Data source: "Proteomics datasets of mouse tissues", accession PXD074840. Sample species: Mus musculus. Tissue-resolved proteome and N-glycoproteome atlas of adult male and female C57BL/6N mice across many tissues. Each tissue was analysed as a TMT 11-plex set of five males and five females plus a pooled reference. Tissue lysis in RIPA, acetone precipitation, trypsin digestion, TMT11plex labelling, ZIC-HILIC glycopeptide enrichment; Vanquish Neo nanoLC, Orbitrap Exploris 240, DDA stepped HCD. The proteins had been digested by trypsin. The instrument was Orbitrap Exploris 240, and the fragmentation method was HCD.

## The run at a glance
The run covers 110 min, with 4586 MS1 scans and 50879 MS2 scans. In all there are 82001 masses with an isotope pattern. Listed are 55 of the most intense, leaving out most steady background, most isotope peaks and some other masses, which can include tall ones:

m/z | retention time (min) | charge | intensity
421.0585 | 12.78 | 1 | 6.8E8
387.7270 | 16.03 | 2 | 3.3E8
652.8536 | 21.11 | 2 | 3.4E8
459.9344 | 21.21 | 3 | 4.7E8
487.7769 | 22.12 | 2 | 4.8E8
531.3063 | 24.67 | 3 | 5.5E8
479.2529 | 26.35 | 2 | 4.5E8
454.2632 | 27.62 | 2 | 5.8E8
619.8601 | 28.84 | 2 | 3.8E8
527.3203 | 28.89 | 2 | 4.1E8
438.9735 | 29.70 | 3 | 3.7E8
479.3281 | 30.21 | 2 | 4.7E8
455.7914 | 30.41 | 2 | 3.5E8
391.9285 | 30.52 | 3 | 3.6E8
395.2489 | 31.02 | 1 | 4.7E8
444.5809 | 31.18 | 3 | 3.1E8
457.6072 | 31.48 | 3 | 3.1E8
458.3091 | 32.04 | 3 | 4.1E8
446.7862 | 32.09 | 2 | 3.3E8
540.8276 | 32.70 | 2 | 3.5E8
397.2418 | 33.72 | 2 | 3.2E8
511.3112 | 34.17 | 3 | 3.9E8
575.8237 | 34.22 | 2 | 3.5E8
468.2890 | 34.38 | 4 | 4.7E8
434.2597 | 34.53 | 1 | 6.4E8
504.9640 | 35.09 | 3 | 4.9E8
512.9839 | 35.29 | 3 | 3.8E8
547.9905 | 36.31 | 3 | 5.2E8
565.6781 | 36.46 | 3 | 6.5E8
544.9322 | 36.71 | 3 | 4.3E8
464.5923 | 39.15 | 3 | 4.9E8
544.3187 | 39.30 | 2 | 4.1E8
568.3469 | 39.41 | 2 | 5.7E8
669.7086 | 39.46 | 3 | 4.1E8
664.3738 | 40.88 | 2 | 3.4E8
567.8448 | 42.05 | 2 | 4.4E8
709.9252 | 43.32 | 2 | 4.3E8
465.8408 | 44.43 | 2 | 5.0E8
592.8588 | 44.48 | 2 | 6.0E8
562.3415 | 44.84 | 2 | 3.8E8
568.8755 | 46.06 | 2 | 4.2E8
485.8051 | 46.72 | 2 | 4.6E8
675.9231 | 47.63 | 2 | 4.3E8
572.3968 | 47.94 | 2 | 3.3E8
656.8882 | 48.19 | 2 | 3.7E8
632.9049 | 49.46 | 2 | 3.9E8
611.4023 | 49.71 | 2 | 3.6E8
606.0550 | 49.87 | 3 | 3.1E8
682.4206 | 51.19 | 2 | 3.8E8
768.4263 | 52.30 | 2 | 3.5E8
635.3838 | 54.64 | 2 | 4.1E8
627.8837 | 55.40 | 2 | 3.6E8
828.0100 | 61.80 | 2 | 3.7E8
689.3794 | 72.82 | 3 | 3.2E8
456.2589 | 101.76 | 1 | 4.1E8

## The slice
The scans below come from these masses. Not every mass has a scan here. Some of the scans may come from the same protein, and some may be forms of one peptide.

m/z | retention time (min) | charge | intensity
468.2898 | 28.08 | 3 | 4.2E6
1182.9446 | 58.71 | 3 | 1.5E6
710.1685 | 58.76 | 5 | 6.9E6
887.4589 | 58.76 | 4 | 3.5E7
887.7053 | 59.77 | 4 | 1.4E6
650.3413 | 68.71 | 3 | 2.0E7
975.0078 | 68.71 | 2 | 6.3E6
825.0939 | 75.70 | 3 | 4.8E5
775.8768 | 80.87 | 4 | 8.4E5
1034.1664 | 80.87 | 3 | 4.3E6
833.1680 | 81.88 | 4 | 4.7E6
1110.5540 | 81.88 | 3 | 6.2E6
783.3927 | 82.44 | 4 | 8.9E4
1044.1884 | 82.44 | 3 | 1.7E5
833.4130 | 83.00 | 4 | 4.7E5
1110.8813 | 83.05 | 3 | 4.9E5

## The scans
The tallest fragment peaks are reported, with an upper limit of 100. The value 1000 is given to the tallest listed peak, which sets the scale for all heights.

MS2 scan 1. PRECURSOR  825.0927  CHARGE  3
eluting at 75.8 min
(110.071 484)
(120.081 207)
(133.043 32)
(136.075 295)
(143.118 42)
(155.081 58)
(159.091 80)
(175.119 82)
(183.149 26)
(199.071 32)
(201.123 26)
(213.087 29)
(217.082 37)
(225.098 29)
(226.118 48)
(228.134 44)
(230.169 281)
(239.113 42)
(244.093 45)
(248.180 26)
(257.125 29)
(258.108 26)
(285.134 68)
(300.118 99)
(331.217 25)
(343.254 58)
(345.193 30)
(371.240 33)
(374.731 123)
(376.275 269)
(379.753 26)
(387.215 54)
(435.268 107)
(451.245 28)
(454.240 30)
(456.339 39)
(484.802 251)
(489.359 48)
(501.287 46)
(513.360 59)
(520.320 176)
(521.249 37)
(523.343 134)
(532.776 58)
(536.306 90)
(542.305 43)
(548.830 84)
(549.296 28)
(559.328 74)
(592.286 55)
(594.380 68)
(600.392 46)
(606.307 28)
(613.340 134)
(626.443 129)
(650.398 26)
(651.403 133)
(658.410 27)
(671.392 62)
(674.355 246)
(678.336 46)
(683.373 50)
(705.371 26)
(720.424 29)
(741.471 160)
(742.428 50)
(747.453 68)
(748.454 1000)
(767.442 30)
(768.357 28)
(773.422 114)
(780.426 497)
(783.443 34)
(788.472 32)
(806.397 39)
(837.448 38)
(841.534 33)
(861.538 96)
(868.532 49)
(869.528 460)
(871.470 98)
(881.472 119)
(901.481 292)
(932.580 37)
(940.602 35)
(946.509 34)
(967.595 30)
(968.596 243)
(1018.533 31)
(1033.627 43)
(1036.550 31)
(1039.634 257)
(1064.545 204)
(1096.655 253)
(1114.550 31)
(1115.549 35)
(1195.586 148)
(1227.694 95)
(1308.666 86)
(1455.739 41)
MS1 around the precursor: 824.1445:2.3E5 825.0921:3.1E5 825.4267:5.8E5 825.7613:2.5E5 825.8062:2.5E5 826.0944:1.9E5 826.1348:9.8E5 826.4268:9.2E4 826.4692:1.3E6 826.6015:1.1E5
Fragment matches: y1 (376.28), y2 (536.31), y3 (683.37), y4 (780.43), y5 (881.47), y6 (1018.53), y9++ (705.37), b1 (331.22), b3 (559.33), b4 (674.36), b5 (773.42), b6 (901.48), b7 (1064.55), b8 (1195.59), b9 (1308.67), b10 (1455.74), a7 (1036.55), H immonium (110.07), F immonium (120.08), C(cam) immonium (133.04), Y immonium (136.08), tag ion (230.17)
Peptide: [TMT6plex]-TLDDVQYMIFHTPFC[Carbamidomethyl]K[TMT6plex] (99%)
Protein: Hydroxymethylglutaryl-CoA synthase, mitochondrial (Hmgcs2, P54869)

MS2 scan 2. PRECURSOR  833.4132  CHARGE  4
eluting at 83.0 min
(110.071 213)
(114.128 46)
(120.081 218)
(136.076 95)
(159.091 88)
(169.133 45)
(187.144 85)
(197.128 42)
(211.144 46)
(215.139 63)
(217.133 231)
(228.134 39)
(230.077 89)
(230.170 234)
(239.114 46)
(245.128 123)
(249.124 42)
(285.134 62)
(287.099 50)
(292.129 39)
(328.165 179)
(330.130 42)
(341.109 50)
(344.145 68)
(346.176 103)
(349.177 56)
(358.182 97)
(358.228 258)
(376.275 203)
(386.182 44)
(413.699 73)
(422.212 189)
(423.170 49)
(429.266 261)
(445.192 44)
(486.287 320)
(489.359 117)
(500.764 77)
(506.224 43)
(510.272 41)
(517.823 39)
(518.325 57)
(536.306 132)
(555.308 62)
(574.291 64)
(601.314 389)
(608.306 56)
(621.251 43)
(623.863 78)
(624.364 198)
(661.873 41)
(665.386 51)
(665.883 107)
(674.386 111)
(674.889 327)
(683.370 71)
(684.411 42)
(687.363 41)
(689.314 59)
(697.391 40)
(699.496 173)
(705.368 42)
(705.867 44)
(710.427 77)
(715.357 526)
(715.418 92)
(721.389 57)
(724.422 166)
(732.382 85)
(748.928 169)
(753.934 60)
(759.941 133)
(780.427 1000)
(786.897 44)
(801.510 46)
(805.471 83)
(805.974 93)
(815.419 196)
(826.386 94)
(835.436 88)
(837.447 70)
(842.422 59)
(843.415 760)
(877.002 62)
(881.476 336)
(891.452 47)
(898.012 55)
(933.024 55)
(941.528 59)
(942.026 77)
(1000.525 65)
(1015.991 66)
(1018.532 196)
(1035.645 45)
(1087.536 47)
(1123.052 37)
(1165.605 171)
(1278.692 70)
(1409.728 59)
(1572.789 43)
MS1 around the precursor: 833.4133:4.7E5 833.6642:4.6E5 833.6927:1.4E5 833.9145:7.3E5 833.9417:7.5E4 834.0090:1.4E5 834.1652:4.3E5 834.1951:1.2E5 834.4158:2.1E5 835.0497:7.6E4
Relative to scan 1, this peptide measures about 857.37 Da heavier. The peaks in common include that scan's y1, y2, y3, y4, y5, y6 and y9++.
Fragment matches: y1 (376.28), y2 (536.31), y3 (683.37), y4 (780.43), y5 (881.48), y6 (1018.53), y7 (1165.61), y8 (1278.69), y9 (1409.73), y9++ (705.37), y10 (1572.79), y10++ (786.90), b1 (358.23), b2 (429.27), b3 (486.29), b4 (601.31), b5 (715.36), b6 (843.42), b8 (1087.54), y6-H2O (1000.53), y6-H2O++ (500.76), y11-NH3++ (842.42), y12-H2O++ (891.45), b6-NH3 (826.39), a5 (687.36), a6 (815.42), int. TL-CO (187.14), int. TL-H2O (197.13), int. TL (215.14), int. PF-CO (217.13), int. VQ (228.13), int. N[Deamidated]N (230.08), int. HT (239.11), int. PF (245.13), int. FT (249.12), int. FH (285.13), int. GN[Deamidated]N (287.10), int. QY (292.13), int. PFT-H2O (328.17), int. DDV (330.13), int. LDD (344.15), int. PFT (346.18), int. FHT (386.18), int. QYM (423.17), int. TLDD (445.19), int. DVQY (506.22), int. PFTLDD (689.31), H immonium (110.07), F immonium (120.08), Y immonium (136.08), tag ion (230.17), y9++ M+1 (705.87)
Peptide: [TMT6plex]-QAGN[Deamidated]NQPFTLDDVQYMIFHTPFC[Carbamidomethyl]K[TMT6plex] (95%)
Protein: Hydroxymethylglutaryl-CoA synthase, mitochondrial (Hmgcs2, P54869)

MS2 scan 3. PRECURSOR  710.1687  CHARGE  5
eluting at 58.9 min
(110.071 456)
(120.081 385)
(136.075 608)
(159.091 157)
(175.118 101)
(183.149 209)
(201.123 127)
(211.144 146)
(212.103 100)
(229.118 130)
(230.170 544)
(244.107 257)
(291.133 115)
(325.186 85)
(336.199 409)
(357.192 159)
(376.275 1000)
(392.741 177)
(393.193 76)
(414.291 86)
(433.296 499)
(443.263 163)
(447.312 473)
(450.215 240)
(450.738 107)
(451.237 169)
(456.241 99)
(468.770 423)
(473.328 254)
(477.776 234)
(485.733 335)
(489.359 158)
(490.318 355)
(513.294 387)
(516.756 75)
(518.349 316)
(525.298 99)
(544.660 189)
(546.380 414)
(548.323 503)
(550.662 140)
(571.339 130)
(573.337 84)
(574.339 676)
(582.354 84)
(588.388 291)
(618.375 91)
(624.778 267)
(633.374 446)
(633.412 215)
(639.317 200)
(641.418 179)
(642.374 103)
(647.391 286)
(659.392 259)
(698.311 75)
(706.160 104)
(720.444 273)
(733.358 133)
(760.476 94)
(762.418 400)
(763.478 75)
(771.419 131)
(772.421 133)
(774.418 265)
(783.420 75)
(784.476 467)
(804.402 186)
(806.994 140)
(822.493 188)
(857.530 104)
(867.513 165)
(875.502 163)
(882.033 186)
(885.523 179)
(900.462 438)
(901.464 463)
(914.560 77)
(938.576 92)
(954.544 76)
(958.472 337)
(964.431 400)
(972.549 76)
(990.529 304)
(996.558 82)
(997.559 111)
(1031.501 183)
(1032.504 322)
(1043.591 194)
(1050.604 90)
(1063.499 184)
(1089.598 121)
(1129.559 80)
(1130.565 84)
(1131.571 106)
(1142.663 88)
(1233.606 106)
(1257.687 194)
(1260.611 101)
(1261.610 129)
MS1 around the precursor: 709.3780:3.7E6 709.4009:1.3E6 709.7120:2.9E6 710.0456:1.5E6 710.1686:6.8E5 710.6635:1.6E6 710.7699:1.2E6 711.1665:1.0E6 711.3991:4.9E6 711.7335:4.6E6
Fragment matches: y1 (376.28), y2 (433.30), y3 (548.32), y4 (647.39), y5 (760.48), y6 (857.53), b3 (525.30), b5++ (393.19), b6++ (450.22), b7++ (485.73), b9++ (624.78), b10++ (698.31), b12++ (958.47), b12+++ (639.32), int. PNL (325.19), int. YK[TMT6plex]P (618.38), int. DFYK[TMT6plex] (783.42), H immonium (110.07), F immonium (120.08), Y immonium (136.08), tag ion (230.17)
Peptide: [TMT6plex]-GTHMENAYDFYK[TMT6plex]PNLASEYPLVDGK[TMT6plex] (99%)
Protein: Hydroxymethylglutaryl-CoA synthase, mitochondrial (Hmgcs2, P54869)
Likely also present: [TMT6plex]-NVQAEEMVEFSSGLK[TMT6plex] (3+, m/z 709.38): y2 (489.36), y3 (546.38), b3 (571.34), y4 (633.41), b4 (642.37), y5 (720.44), b5 (771.42), y6 (867.51), b6 (900.46), y7 (996.56), b7 (1031.50), b8 (1130.57)

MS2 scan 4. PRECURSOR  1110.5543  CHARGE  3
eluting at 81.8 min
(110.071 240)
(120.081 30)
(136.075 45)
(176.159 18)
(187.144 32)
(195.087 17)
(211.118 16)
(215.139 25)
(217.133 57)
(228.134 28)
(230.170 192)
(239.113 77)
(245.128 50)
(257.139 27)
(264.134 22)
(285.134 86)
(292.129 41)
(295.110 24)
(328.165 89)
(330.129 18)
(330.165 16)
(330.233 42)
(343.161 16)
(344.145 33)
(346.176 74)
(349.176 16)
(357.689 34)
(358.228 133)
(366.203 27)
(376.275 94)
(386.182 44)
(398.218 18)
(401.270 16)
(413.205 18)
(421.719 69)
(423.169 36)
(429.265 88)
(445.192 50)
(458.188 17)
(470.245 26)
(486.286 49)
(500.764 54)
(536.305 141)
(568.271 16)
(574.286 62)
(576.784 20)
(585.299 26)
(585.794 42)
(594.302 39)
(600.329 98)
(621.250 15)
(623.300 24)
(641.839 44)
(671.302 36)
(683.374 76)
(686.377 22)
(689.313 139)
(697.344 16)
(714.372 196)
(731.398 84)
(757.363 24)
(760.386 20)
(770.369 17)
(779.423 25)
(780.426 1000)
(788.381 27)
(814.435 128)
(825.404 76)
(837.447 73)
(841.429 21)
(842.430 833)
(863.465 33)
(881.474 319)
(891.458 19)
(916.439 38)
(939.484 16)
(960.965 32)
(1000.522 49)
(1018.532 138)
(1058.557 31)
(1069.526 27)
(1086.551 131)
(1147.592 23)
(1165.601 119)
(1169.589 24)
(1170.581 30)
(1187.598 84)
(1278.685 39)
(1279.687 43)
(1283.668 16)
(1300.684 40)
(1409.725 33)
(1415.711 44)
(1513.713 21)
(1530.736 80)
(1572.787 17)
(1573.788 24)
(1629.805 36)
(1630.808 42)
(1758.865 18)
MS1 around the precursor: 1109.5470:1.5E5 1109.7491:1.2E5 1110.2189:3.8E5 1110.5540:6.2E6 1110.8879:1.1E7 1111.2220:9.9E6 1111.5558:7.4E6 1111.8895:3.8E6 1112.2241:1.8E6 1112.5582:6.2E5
Against scan 2, this peptide measures about 0.98 Da lighter. Shared peaks include that scan's y3, y4, y5, y6, y7, y8, y9 and y10. Moved by the same mass: scan 2's b4 to 600.33, b5 to 714.37, b6 to 842.43, b8 to 1086.55.
Fragment matches: y1 (376.28), y2 (536.31), y3 (683.37), y4 (780.43), y5 (881.47), y6 (1018.53), y7 (1165.60), y8 (1278.69), y9 (1409.73), y10 (1572.79), b1 (358.23), b2 (429.27), b3 (486.29), b4 (600.33), b5 (714.37), b6 (842.43), b7 (939.48), b8 (1086.55), b9 (1187.60), b10 (1300.68), b11 (1415.71), b12 (1530.74), b13 (1629.81), y5-H2O (863.47), y6-H2O (1000.52), y6-H2O++ (500.76), y7-H2O (1147.59), y12-H2O++ (891.46), b5-NH3 (697.34), b6-NH3 (825.40), b8-NH3 (1069.53), b9-H2O (1169.59), b9-NH3 (1170.58), b12-NH3 (1513.71), a1 (330.23), a2 (401.27), a5 (686.38), a6 (814.44), a8 (1058.56), int. TL-CO (187.14), int. HT-CO (211.12), int. TL (215.14), int. PF-CO (217.13), int. VQ (228.13), int. HT (239.11), int. PF (245.13), int. FH-CO (257.14), int. QY-CO (264.13), int. FH (285.13), int. QY (292.13), int. YM (295.11), int. PFT-H2O (328.17), int. DDV (330.13), int. TLD (330.17), int. DVQ (343.16), int. LDD (344.15), int. PFT (346.18), int. FHT (386.18), int. IFH (398.22), int. QYM (423.17), int. TLDD (445.19), int. DDVQ (458.19), int. PFTLD (574.29), int. PFTLDD (689.31), H immonium (110.07), F immonium (120.08), Y immonium (136.08), tag ion (230.17), y8 M+1 (1279.69), y10 M+1 (1573.79), b13 M+1 (1630.81)
Peptide: [TMT6plex]-QAGNNQPFTLDDVQYMIFHTPFC[Carbamidomethyl]K[TMT6plex] (99%)
Protein: Hydroxymethylglutaryl-CoA synthase, mitochondrial (Hmgcs2, P54869)

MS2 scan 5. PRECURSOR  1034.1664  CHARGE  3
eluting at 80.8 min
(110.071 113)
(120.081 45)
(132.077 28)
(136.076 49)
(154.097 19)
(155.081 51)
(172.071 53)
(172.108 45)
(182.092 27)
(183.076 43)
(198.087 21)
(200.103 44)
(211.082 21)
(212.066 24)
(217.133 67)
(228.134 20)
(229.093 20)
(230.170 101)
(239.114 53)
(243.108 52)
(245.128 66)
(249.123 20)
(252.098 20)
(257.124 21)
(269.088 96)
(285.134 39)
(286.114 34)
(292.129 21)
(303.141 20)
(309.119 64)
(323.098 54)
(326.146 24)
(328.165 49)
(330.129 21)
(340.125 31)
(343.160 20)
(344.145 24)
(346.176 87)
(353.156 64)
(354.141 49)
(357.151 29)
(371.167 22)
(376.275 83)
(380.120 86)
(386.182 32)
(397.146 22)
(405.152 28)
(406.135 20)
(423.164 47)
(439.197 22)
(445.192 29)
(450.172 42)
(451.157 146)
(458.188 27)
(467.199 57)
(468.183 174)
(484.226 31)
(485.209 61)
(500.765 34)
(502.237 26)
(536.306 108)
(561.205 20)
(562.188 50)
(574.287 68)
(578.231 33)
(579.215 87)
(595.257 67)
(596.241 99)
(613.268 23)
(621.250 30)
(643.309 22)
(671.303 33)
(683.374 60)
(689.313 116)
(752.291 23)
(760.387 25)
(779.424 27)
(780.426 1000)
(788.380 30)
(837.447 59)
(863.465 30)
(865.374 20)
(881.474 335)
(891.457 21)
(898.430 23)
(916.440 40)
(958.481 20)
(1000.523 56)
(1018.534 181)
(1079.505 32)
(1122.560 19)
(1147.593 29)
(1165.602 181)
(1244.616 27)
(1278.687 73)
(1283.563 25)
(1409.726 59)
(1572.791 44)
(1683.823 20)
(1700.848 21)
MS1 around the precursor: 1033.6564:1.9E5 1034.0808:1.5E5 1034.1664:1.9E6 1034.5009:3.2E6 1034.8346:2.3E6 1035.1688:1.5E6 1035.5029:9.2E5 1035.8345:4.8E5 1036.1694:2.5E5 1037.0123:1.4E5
Relative to scan 4, the neutral mass is about 229.16 Da lighter. Shared peaks include that scan's y3, y4, y5, y6, y7, y8, y9 and y10. Shifted by that mass: that scan's b2 to 200.10, b3 to 257.12, b4 to 371.17, b5 to 485.21, b6 to 613.27.
Fragment matches: y1 (376.28), y2 (536.31), y3 (683.37), y4 (780.43), y5 (881.47), y6 (1018.53), y7 (1165.60), y8 (1278.69), y9 (1409.73), y10 (1572.79), y11 (1700.85), y16++ (1122.56), y18++ (1244.62), b2 (200.10), b3 (257.12), b4 (371.17), b5 (485.21), b6 (613.27), y5-H2O (863.47), y6-H2O (1000.52), y6-H2O++ (500.77), y7-H2O (1147.59), y11-NH3 (1683.82), y12-H2O++ (891.46), b2-H2O (182.09), b2-NH3 (183.08), b3-H2O (239.11), b4-H2O (353.16), b4-NH3 (354.14), b5-H2O (467.20), b5-NH3 (468.18), b6-H2O (595.26), b6-NH3 (596.24), b12-H2O (1283.56), a2 (172.11), int. GN (172.07), int. PF-CO (217.13), int. VQ (228.13), int. NN (229.09), int. NQ (243.11), int. PF (245.13), int. FT (249.12), int. FH (285.13), int. GNN (286.11), int. QY (292.13), int. PFT-H2O (328.17), int. DDV (330.13), int. DVQ (343.16), int. LDD (344.15), int. PFT (346.18), int. NNQ (357.15), int. FHT (386.18), int. TLDD (445.19), int. DDVQ (458.19), int. PFTLD (574.29), int. PFTLDD (689.31), H immonium (110.07), F immonium (120.08), Y immonium (136.08), tag ion (230.17)
Peptide: QAGNNQPFTLDDVQYMIFHTPFC[Carbamidomethyl]K[TMT6plex] (99%)
Protein: Hydroxymethylglutaryl-CoA synthase, mitochondrial (Hmgcs2, P54869)

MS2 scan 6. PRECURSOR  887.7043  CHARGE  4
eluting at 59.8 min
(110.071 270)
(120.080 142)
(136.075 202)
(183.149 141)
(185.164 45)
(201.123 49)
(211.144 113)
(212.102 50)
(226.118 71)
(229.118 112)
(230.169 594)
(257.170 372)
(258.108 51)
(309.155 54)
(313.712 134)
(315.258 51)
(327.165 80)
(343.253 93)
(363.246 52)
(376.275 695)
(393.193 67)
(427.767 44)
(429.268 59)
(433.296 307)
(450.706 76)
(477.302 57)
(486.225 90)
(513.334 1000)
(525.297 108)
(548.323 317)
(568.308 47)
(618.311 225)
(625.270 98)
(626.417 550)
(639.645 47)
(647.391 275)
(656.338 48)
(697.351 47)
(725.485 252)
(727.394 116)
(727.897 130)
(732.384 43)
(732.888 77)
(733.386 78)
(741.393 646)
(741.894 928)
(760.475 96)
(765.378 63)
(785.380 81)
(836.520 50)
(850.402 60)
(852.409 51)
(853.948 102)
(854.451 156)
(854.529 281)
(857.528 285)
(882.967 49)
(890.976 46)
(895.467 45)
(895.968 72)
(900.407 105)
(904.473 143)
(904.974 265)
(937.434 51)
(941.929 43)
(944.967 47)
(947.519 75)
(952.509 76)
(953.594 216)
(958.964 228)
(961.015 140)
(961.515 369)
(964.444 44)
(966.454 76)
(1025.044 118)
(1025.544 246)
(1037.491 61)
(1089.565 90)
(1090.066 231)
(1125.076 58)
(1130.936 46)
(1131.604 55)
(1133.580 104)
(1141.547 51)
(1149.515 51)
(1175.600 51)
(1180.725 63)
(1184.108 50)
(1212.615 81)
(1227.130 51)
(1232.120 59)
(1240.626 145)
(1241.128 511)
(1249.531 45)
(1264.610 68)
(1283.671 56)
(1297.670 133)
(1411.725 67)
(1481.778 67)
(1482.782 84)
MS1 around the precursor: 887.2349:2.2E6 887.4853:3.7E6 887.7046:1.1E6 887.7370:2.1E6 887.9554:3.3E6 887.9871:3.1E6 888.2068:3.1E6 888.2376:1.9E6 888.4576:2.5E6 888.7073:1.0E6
Against scan 3, the neutral mass is about 0.98 Da heavier. Recurring here: that scan's b3, b5++, y1, y2, y3, y4, y5 and y6. Shifted by that mass, divided by the ion's charge: that scan's b6++ to 450.71, b7++ to 486.23, b9++ to 625.27, b12++ to 958.96, b12+++ to 639.65.
Fragment matches: y1 (376.28), y2 (433.30), y3 (548.32), y4 (647.39), y5 (760.48), y6 (857.53), y6++ (429.27), b3 (525.30), b4 (656.34), b5 (785.38), b5++ (393.19), b6 (900.41), b6++ (450.71), b7++ (486.23), b9 (1249.53), b9++ (625.27), b12++ (958.96), b12+++ (639.65), b18++ (1264.61), H immonium (110.07), F immonium (120.08), Y immonium (136.08), tag ion (230.17)
Peptide: [TMT6plex]-GTHMEN[Deamidated]AYDFYK[TMT6plex]PNLASEYPLVDGK[TMT6plex] (99%)
Protein: Hydroxymethylglutaryl-CoA synthase, mitochondrial (Hmgcs2, P54869)

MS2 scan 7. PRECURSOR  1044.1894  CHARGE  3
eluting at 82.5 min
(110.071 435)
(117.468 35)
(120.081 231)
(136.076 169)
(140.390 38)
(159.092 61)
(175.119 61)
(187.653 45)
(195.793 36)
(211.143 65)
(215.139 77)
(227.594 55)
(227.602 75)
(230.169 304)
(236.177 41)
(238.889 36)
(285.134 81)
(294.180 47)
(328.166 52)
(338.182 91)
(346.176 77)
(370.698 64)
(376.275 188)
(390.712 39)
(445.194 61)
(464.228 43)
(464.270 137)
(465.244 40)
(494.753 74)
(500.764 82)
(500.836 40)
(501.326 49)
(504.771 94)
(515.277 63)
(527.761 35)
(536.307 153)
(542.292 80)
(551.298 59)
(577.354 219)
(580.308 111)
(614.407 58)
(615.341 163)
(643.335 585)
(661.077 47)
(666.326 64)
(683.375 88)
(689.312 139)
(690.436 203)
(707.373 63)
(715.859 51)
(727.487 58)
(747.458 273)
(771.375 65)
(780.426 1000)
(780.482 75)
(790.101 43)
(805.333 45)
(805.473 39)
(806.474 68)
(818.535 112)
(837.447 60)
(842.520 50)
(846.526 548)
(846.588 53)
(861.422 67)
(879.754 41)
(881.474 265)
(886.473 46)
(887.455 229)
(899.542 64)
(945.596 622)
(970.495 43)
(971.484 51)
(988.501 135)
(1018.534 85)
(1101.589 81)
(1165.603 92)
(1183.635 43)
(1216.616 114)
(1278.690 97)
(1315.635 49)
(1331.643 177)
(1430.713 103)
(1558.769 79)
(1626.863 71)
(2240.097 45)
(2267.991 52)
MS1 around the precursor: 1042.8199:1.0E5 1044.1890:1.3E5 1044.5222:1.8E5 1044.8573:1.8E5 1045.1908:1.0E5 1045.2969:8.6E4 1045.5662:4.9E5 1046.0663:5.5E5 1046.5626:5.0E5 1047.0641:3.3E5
Against scan 5, this peptide measures about 30.07 Da heavier. The peaks in common include that scan's y1, y2, y3, y4, y5, y6, y7 and y8. Moved by the same mass: scan 5's b5 to 515.28 (b3 here), b6 to 643.34 (b4 here).
Fragment matches: y1 (376.28), y2 (536.31), y3 (683.38), y4 (780.43), y5 (881.47), y6 (1018.53), y7 (1165.60), y8 (1278.69), b3 (515.28), b4 (643.34), b6 (887.46), b7 (988.50), b8 (1101.59), b9 (1216.62), b10 (1331.64), b11 (1430.71), b12 (1558.77), y6-H2O++ (500.76), b7-H2O (970.50), b7-NH3 (971.48), a4 (615.34), int. TL (215.14), int. FH (285.13), int. PFT-H2O (328.17), int. PFT (346.18), int. TLDD (445.19), int. PFTLDD (689.31), H immonium (110.07), F immonium (120.08), Y immonium (136.08), tag ion (230.17)
Peptide: [TMT6plex]-GNNQPFTLDDVQYMIFHTPFC[Carbamidomethyl]K[TMT6plex] (99%)
Protein: Hydroxymethylglutaryl-CoA synthase, mitochondrial (Hmgcs2, P54869)

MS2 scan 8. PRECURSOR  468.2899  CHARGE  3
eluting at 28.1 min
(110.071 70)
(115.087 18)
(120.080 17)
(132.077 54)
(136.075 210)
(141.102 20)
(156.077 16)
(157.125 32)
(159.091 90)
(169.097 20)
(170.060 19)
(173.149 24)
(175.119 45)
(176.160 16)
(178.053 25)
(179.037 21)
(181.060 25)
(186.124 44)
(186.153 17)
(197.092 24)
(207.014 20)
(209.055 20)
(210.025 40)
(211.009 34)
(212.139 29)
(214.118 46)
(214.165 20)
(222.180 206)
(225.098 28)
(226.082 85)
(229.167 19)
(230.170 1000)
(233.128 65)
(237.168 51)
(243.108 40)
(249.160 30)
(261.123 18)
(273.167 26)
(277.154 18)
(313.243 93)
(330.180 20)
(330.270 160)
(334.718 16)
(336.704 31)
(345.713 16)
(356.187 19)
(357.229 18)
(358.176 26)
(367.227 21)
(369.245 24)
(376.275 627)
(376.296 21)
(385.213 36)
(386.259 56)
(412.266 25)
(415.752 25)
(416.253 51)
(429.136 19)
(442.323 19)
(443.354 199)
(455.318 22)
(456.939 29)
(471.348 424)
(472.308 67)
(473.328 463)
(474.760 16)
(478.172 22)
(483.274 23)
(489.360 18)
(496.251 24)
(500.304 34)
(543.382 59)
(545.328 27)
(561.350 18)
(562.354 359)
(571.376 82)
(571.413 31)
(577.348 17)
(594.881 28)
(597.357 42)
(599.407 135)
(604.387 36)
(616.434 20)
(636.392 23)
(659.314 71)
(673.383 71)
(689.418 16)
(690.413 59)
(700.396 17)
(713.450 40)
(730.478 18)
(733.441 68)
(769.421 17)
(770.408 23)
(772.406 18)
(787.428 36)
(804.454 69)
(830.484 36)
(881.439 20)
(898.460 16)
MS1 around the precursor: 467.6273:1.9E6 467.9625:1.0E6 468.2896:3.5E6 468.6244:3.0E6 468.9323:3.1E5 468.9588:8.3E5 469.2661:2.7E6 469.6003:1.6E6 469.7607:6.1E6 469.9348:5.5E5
Fragment matches: y1 (376.28), y2 (562.35), y3 (690.41), y3++ (345.71), y4 (804.45), b2 (471.35), b3 (599.41), b4 (713.45), b4++ (357.23), y2-NH3 (545.33), y2-NH3++ (273.17), y3-NH3 (673.38), y4-NH3 (787.43), a1 (330.27), a2 (443.35), a3 (571.41), W immonium (159.09), tag ion (230.17)
Peptide: K[TMT6plex]IQNQWK[TMT6plex] (65%)
Protein: Hydroxymethylglutaryl-CoA synthase, mitochondrial (Hmgcs2, P54869), if the peptide is right

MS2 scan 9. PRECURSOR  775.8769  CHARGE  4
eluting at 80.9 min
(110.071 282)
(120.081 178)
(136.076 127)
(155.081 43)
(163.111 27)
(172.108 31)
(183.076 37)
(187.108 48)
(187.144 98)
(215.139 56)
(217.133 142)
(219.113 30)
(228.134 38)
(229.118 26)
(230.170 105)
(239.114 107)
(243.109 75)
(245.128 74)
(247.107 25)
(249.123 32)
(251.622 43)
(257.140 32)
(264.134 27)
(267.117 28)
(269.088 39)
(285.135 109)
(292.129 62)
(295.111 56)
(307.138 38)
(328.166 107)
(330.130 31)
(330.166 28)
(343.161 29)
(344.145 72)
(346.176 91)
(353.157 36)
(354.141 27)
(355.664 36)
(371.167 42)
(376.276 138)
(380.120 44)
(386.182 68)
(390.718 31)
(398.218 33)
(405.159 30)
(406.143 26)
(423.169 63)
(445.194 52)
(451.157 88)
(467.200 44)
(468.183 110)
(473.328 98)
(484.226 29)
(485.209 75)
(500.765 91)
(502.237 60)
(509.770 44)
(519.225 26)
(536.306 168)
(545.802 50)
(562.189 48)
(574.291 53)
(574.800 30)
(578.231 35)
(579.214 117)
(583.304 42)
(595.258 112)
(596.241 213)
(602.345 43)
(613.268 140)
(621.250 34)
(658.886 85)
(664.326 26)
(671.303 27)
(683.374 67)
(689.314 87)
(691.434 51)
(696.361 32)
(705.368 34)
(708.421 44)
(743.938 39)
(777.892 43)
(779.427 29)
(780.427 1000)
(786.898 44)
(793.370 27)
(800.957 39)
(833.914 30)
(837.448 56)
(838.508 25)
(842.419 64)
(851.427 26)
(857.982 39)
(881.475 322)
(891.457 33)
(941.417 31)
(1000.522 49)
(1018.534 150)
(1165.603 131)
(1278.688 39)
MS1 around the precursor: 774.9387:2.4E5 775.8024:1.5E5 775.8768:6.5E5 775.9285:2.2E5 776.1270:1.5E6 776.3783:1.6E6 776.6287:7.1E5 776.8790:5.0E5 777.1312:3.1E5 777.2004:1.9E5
Same neutral mass as scan 5, in a different charge state and at about the same time. Shared peaks include that scan's y1, y2, y3, y4, y5, y6, y7 and y8.
Fragment matches: y1 (376.28), y2 (536.31), y3 (683.37), y4 (780.43), y4++ (390.72), y5 (881.48), y6 (1018.53), y6++ (509.77), y7 (1165.60), y7++ (583.30), y8 (1278.69), y9++ (705.37), y10++ (786.90), b4 (371.17), b5 (485.21), b6 (613.27), y6-H2O (1000.52), y6-H2O++ (500.77), y9-H2O++ (696.36), y10-H2O++ (777.89), y11-NH3++ (842.42), y12-H2O++ (891.46), b2-NH3 (183.08), b3-H2O (239.11), b4-H2O (353.16), b4-NH3 (354.14), b5-H2O (467.20), b5-NH3 (468.18), b6-H2O (595.26), b6-NH3 (596.24), b9-NH3 (941.42), a2 (172.11), int. TL-CO (187.14), int. TL (215.14), int. PF-CO (217.13), int. VQ (228.13), int. LD (229.12), int. NQ (243.11), int. PF (245.13), int. FT (249.12), int. FH-CO (257.14), int. QY-CO (264.13), int. YM-CO (267.12), int. FH (285.14), int. QY (292.13), int. YM (295.11), int. PFT-H2O (328.17), int. DDV (330.13), int. TLD (330.17), int. DVQ (343.16), int. LDD (344.15), int. PFT (346.18), int. FHT (386.18), int. IFH (398.22), int. PFC[Carbamidomethyl] (405.16), int. QYM (423.17), int. TLDD (445.19), int. PFTLD (574.29), int. PFTLDD (689.31), H immonium (110.07), F immonium (120.08), Y immonium (136.08), tag ion (230.17)
Peptide: QAGNNQPFTLDDVQYMIFHTPFC[Carbamidomethyl]K[TMT6plex] (99%)
Protein: Hydroxymethylglutaryl-CoA synthase, mitochondrial (Hmgcs2, P54869)

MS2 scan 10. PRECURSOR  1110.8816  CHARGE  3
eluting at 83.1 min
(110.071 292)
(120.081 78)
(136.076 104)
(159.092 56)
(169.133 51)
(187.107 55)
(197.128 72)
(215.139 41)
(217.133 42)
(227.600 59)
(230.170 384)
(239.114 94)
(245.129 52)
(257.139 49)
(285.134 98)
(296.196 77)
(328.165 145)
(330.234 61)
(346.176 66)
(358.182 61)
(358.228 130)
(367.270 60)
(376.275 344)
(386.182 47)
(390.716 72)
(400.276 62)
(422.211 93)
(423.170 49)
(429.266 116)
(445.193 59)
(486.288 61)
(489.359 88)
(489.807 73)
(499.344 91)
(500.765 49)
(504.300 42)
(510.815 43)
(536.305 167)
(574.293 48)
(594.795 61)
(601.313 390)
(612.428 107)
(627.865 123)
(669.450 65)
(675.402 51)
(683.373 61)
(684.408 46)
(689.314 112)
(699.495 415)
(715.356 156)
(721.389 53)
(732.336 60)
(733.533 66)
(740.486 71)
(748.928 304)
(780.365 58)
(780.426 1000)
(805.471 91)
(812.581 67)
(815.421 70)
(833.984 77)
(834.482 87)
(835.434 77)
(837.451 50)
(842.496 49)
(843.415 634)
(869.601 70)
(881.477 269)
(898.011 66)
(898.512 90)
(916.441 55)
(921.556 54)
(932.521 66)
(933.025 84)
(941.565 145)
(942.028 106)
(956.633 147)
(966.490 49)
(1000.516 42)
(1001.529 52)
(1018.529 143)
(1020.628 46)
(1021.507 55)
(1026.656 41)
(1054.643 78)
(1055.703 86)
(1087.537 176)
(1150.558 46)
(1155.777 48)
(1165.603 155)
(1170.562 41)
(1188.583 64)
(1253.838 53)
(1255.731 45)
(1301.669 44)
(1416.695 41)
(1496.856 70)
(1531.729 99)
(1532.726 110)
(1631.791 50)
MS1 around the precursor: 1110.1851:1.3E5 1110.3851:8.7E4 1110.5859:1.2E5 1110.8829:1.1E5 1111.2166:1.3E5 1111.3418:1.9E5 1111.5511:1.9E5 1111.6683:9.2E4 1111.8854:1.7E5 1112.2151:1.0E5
The same neutral mass as scan 2, at another charge and at about the same time. Shared peaks include scan 2's b8, y1, y2, y3, y4, y5, y6 and y7.
Fragment matches: y1 (376.28), y2 (536.31), y3 (683.37), y4 (780.43), y4++ (390.72), y5 (881.48), y6 (1018.53), y7 (1165.60), b1 (358.23), b2 (429.27), b3 (486.29), b4 (601.31), b5 (715.36), b6 (843.42), b8 (1087.54), b9 (1188.58), b10 (1301.67), b11 (1416.70), b12 (1531.73), y6-H2O (1000.52), y6-H2O++ (500.77), y7-H2O++ (574.29), b9-H2O (1170.56), a1 (330.23), a6 (815.42), int. TL-H2O (197.13), int. TL (215.14), int. PF-CO (217.13), int. HT (239.11), int. PF (245.13), int. FH-CO (257.14), int. FH (285.13), int. PFT-H2O (328.17), int. PFT (346.18), int. FHT (386.18), int. QYM (423.17), int. TLDD (445.19), int. PFTLDD (689.31), H immonium (110.07), F immonium (120.08), Y immonium (136.08), tag ion (230.17), b12 M+1 (1532.73)
Peptide: [TMT6plex]-QAGN[Deamidated]NQPFTLDDVQYMIFHTPFC[Carbamidomethyl]K[TMT6plex] (98%)
Protein: Hydroxymethylglutaryl-CoA synthase, mitochondrial (Hmgcs2, P54869)

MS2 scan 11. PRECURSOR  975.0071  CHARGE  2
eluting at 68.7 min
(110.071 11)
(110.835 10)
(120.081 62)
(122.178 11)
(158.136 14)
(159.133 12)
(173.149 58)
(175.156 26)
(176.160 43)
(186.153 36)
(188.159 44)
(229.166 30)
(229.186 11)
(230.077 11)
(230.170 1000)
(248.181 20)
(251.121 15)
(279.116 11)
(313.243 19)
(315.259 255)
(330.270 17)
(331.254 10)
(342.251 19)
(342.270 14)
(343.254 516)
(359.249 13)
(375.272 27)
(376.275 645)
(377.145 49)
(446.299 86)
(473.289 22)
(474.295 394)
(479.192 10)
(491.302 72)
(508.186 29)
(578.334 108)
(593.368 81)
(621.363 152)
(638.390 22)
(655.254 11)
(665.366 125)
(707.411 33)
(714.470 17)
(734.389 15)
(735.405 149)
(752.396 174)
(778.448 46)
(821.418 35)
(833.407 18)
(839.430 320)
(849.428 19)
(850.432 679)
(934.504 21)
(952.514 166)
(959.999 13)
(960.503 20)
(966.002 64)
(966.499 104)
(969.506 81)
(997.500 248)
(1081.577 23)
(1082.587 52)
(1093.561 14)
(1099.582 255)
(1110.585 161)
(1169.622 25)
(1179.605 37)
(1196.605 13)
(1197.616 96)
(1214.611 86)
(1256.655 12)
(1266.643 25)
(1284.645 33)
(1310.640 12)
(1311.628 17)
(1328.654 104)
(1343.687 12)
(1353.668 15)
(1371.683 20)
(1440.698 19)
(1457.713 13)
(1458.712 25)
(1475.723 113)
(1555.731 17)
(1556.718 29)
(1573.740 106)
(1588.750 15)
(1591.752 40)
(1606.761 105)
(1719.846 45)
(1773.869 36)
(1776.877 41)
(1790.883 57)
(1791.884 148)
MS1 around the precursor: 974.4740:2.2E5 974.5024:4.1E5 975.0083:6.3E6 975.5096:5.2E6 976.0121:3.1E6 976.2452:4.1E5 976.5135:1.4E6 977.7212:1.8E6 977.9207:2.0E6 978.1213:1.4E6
Fragment matches: y1 (376.28), y2 (491.30), y3 (578.33), y4 (665.37), y5 (752.40), y6 (839.43), y7 (952.51), y8 (1099.58), y9 (1214.61), y10 (1328.65), y11 (1475.72), y12 (1606.76), b1 (343.25), b2 (474.30), b3 (621.36), b4 (735.41), b5 (850.43), b6 (997.50), b7 (1110.59), b8 (1197.62), b9 (1284.65), b10 (1371.68), b11 (1458.71), b12 (1573.74), y1-NH3 (359.25), y2-H2O (473.29), y5-H2O (734.39), y6-H2O (821.42), y7-H2O (934.50), y8-H2O (1081.58), y9-H2O (1196.61), y10-H2O (1310.64), y10-NH3 (1311.63), y11-H2O (1457.71), y12-H2O (1588.75), b5-NH3 (833.41), b7-NH3 (1093.56), b8-H2O (1179.61), b9-H2O (1266.64), b10-H2O (1353.67), b11-H2O (1440.70), b12-H2O (1555.73), b12-NH3 (1556.72), a1 (315.26), a2 (446.30), a3 (593.37), a4 (707.41), a6 (969.51), a7 (1082.59), a8 (1169.62), a9 (1256.66), a10 (1343.69), prec-H2O++ (966.00), prec-NH3++ (966.50), int. ND (230.08), int. MF-CO (251.12), int. MF (279.12), int. FND (377.15), int. MFND (508.19), F immonium (120.08), tag ion (230.17)
Peptide: [TMT6plex]-LMFNDFLSSSSDK[TMT6plex] (99%)
Protein: Hydroxymethylglutaryl-CoA synthase, mitochondrial (Hmgcs2, P54869)

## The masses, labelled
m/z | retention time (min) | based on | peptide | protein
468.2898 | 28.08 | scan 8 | K[TMT6plex]IQNQWK[TMT6plex] (uncertain) | Hmgcs2, if the peptide is right
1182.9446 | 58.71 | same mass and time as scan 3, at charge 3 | [TMT6plex]-GTHMENAYDFYK[TMT6plex]PNLASEYPLVDGK[TMT6plex] | Hmgcs2
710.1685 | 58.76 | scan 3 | [TMT6plex]-GTHMENAYDFYK[TMT6plex]PNLASEYPLVDGK[TMT6plex] | Hmgcs2
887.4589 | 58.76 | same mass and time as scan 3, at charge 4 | [TMT6plex]-GTHMENAYDFYK[TMT6plex]PNLASEYPLVDGK[TMT6plex] | Hmgcs2
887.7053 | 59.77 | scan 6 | [TMT6plex]-GTHMEN[Deamidated]AYDFYK[TMT6plex]PNLASEYPLVDGK[TMT6plex] | Hmgcs2
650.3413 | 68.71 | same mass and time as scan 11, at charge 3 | [TMT6plex]-LMFNDFLSSSSDK[TMT6plex] | Hmgcs2
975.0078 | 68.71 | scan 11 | [TMT6plex]-LMFNDFLSSSSDK[TMT6plex] | Hmgcs2
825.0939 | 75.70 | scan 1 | [TMT6plex]-TLDDVQYMIFHTPFC[Carbamidomethyl]K[TMT6plex] | Hmgcs2
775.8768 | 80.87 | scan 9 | QAGNNQPFTLDDVQYMIFHTPFC[Carbamidomethyl]K[TMT6plex] | Hmgcs2
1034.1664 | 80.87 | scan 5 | QAGNNQPFTLDDVQYMIFHTPFC[Carbamidomethyl]K[TMT6plex] | Hmgcs2
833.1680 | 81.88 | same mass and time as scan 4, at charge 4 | [TMT6plex]-QAGNNQPFTLDDVQYMIFHTPFC[Carbamidomethyl]K[TMT6plex] | Hmgcs2
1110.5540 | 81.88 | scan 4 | [TMT6plex]-QAGNNQPFTLDDVQYMIFHTPFC[Carbamidomethyl]K[TMT6plex] | Hmgcs2
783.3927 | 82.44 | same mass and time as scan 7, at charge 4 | [TMT6plex]-GNNQPFTLDDVQYMIFHTPFC[Carbamidomethyl]K[TMT6plex] | Hmgcs2
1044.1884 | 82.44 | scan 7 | [TMT6plex]-GNNQPFTLDDVQYMIFHTPFC[Carbamidomethyl]K[TMT6plex] | Hmgcs2
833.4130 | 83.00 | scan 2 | [TMT6plex]-QAGN[Deamidated]NQPFTLDDVQYMIFHTPFC[Carbamidomethyl]K[TMT6plex] | Hmgcs2
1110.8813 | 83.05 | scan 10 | [TMT6plex]-QAGN[Deamidated]NQPFTLDDVQYMIFHTPFC[Carbamidomethyl]K[TMT6plex] | Hmgcs2

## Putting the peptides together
- Scans 1, 2, 3, 4, 5, 6, 7, 9, 10 and 11: 5 peptides of Hydroxymethylglutaryl-CoA synthase, mitochondrial (Hmgcs2, P54869). These scans cover residues 232-256, 283-306 and 315-327 of its 508 residues. Scan 8 may belong here too.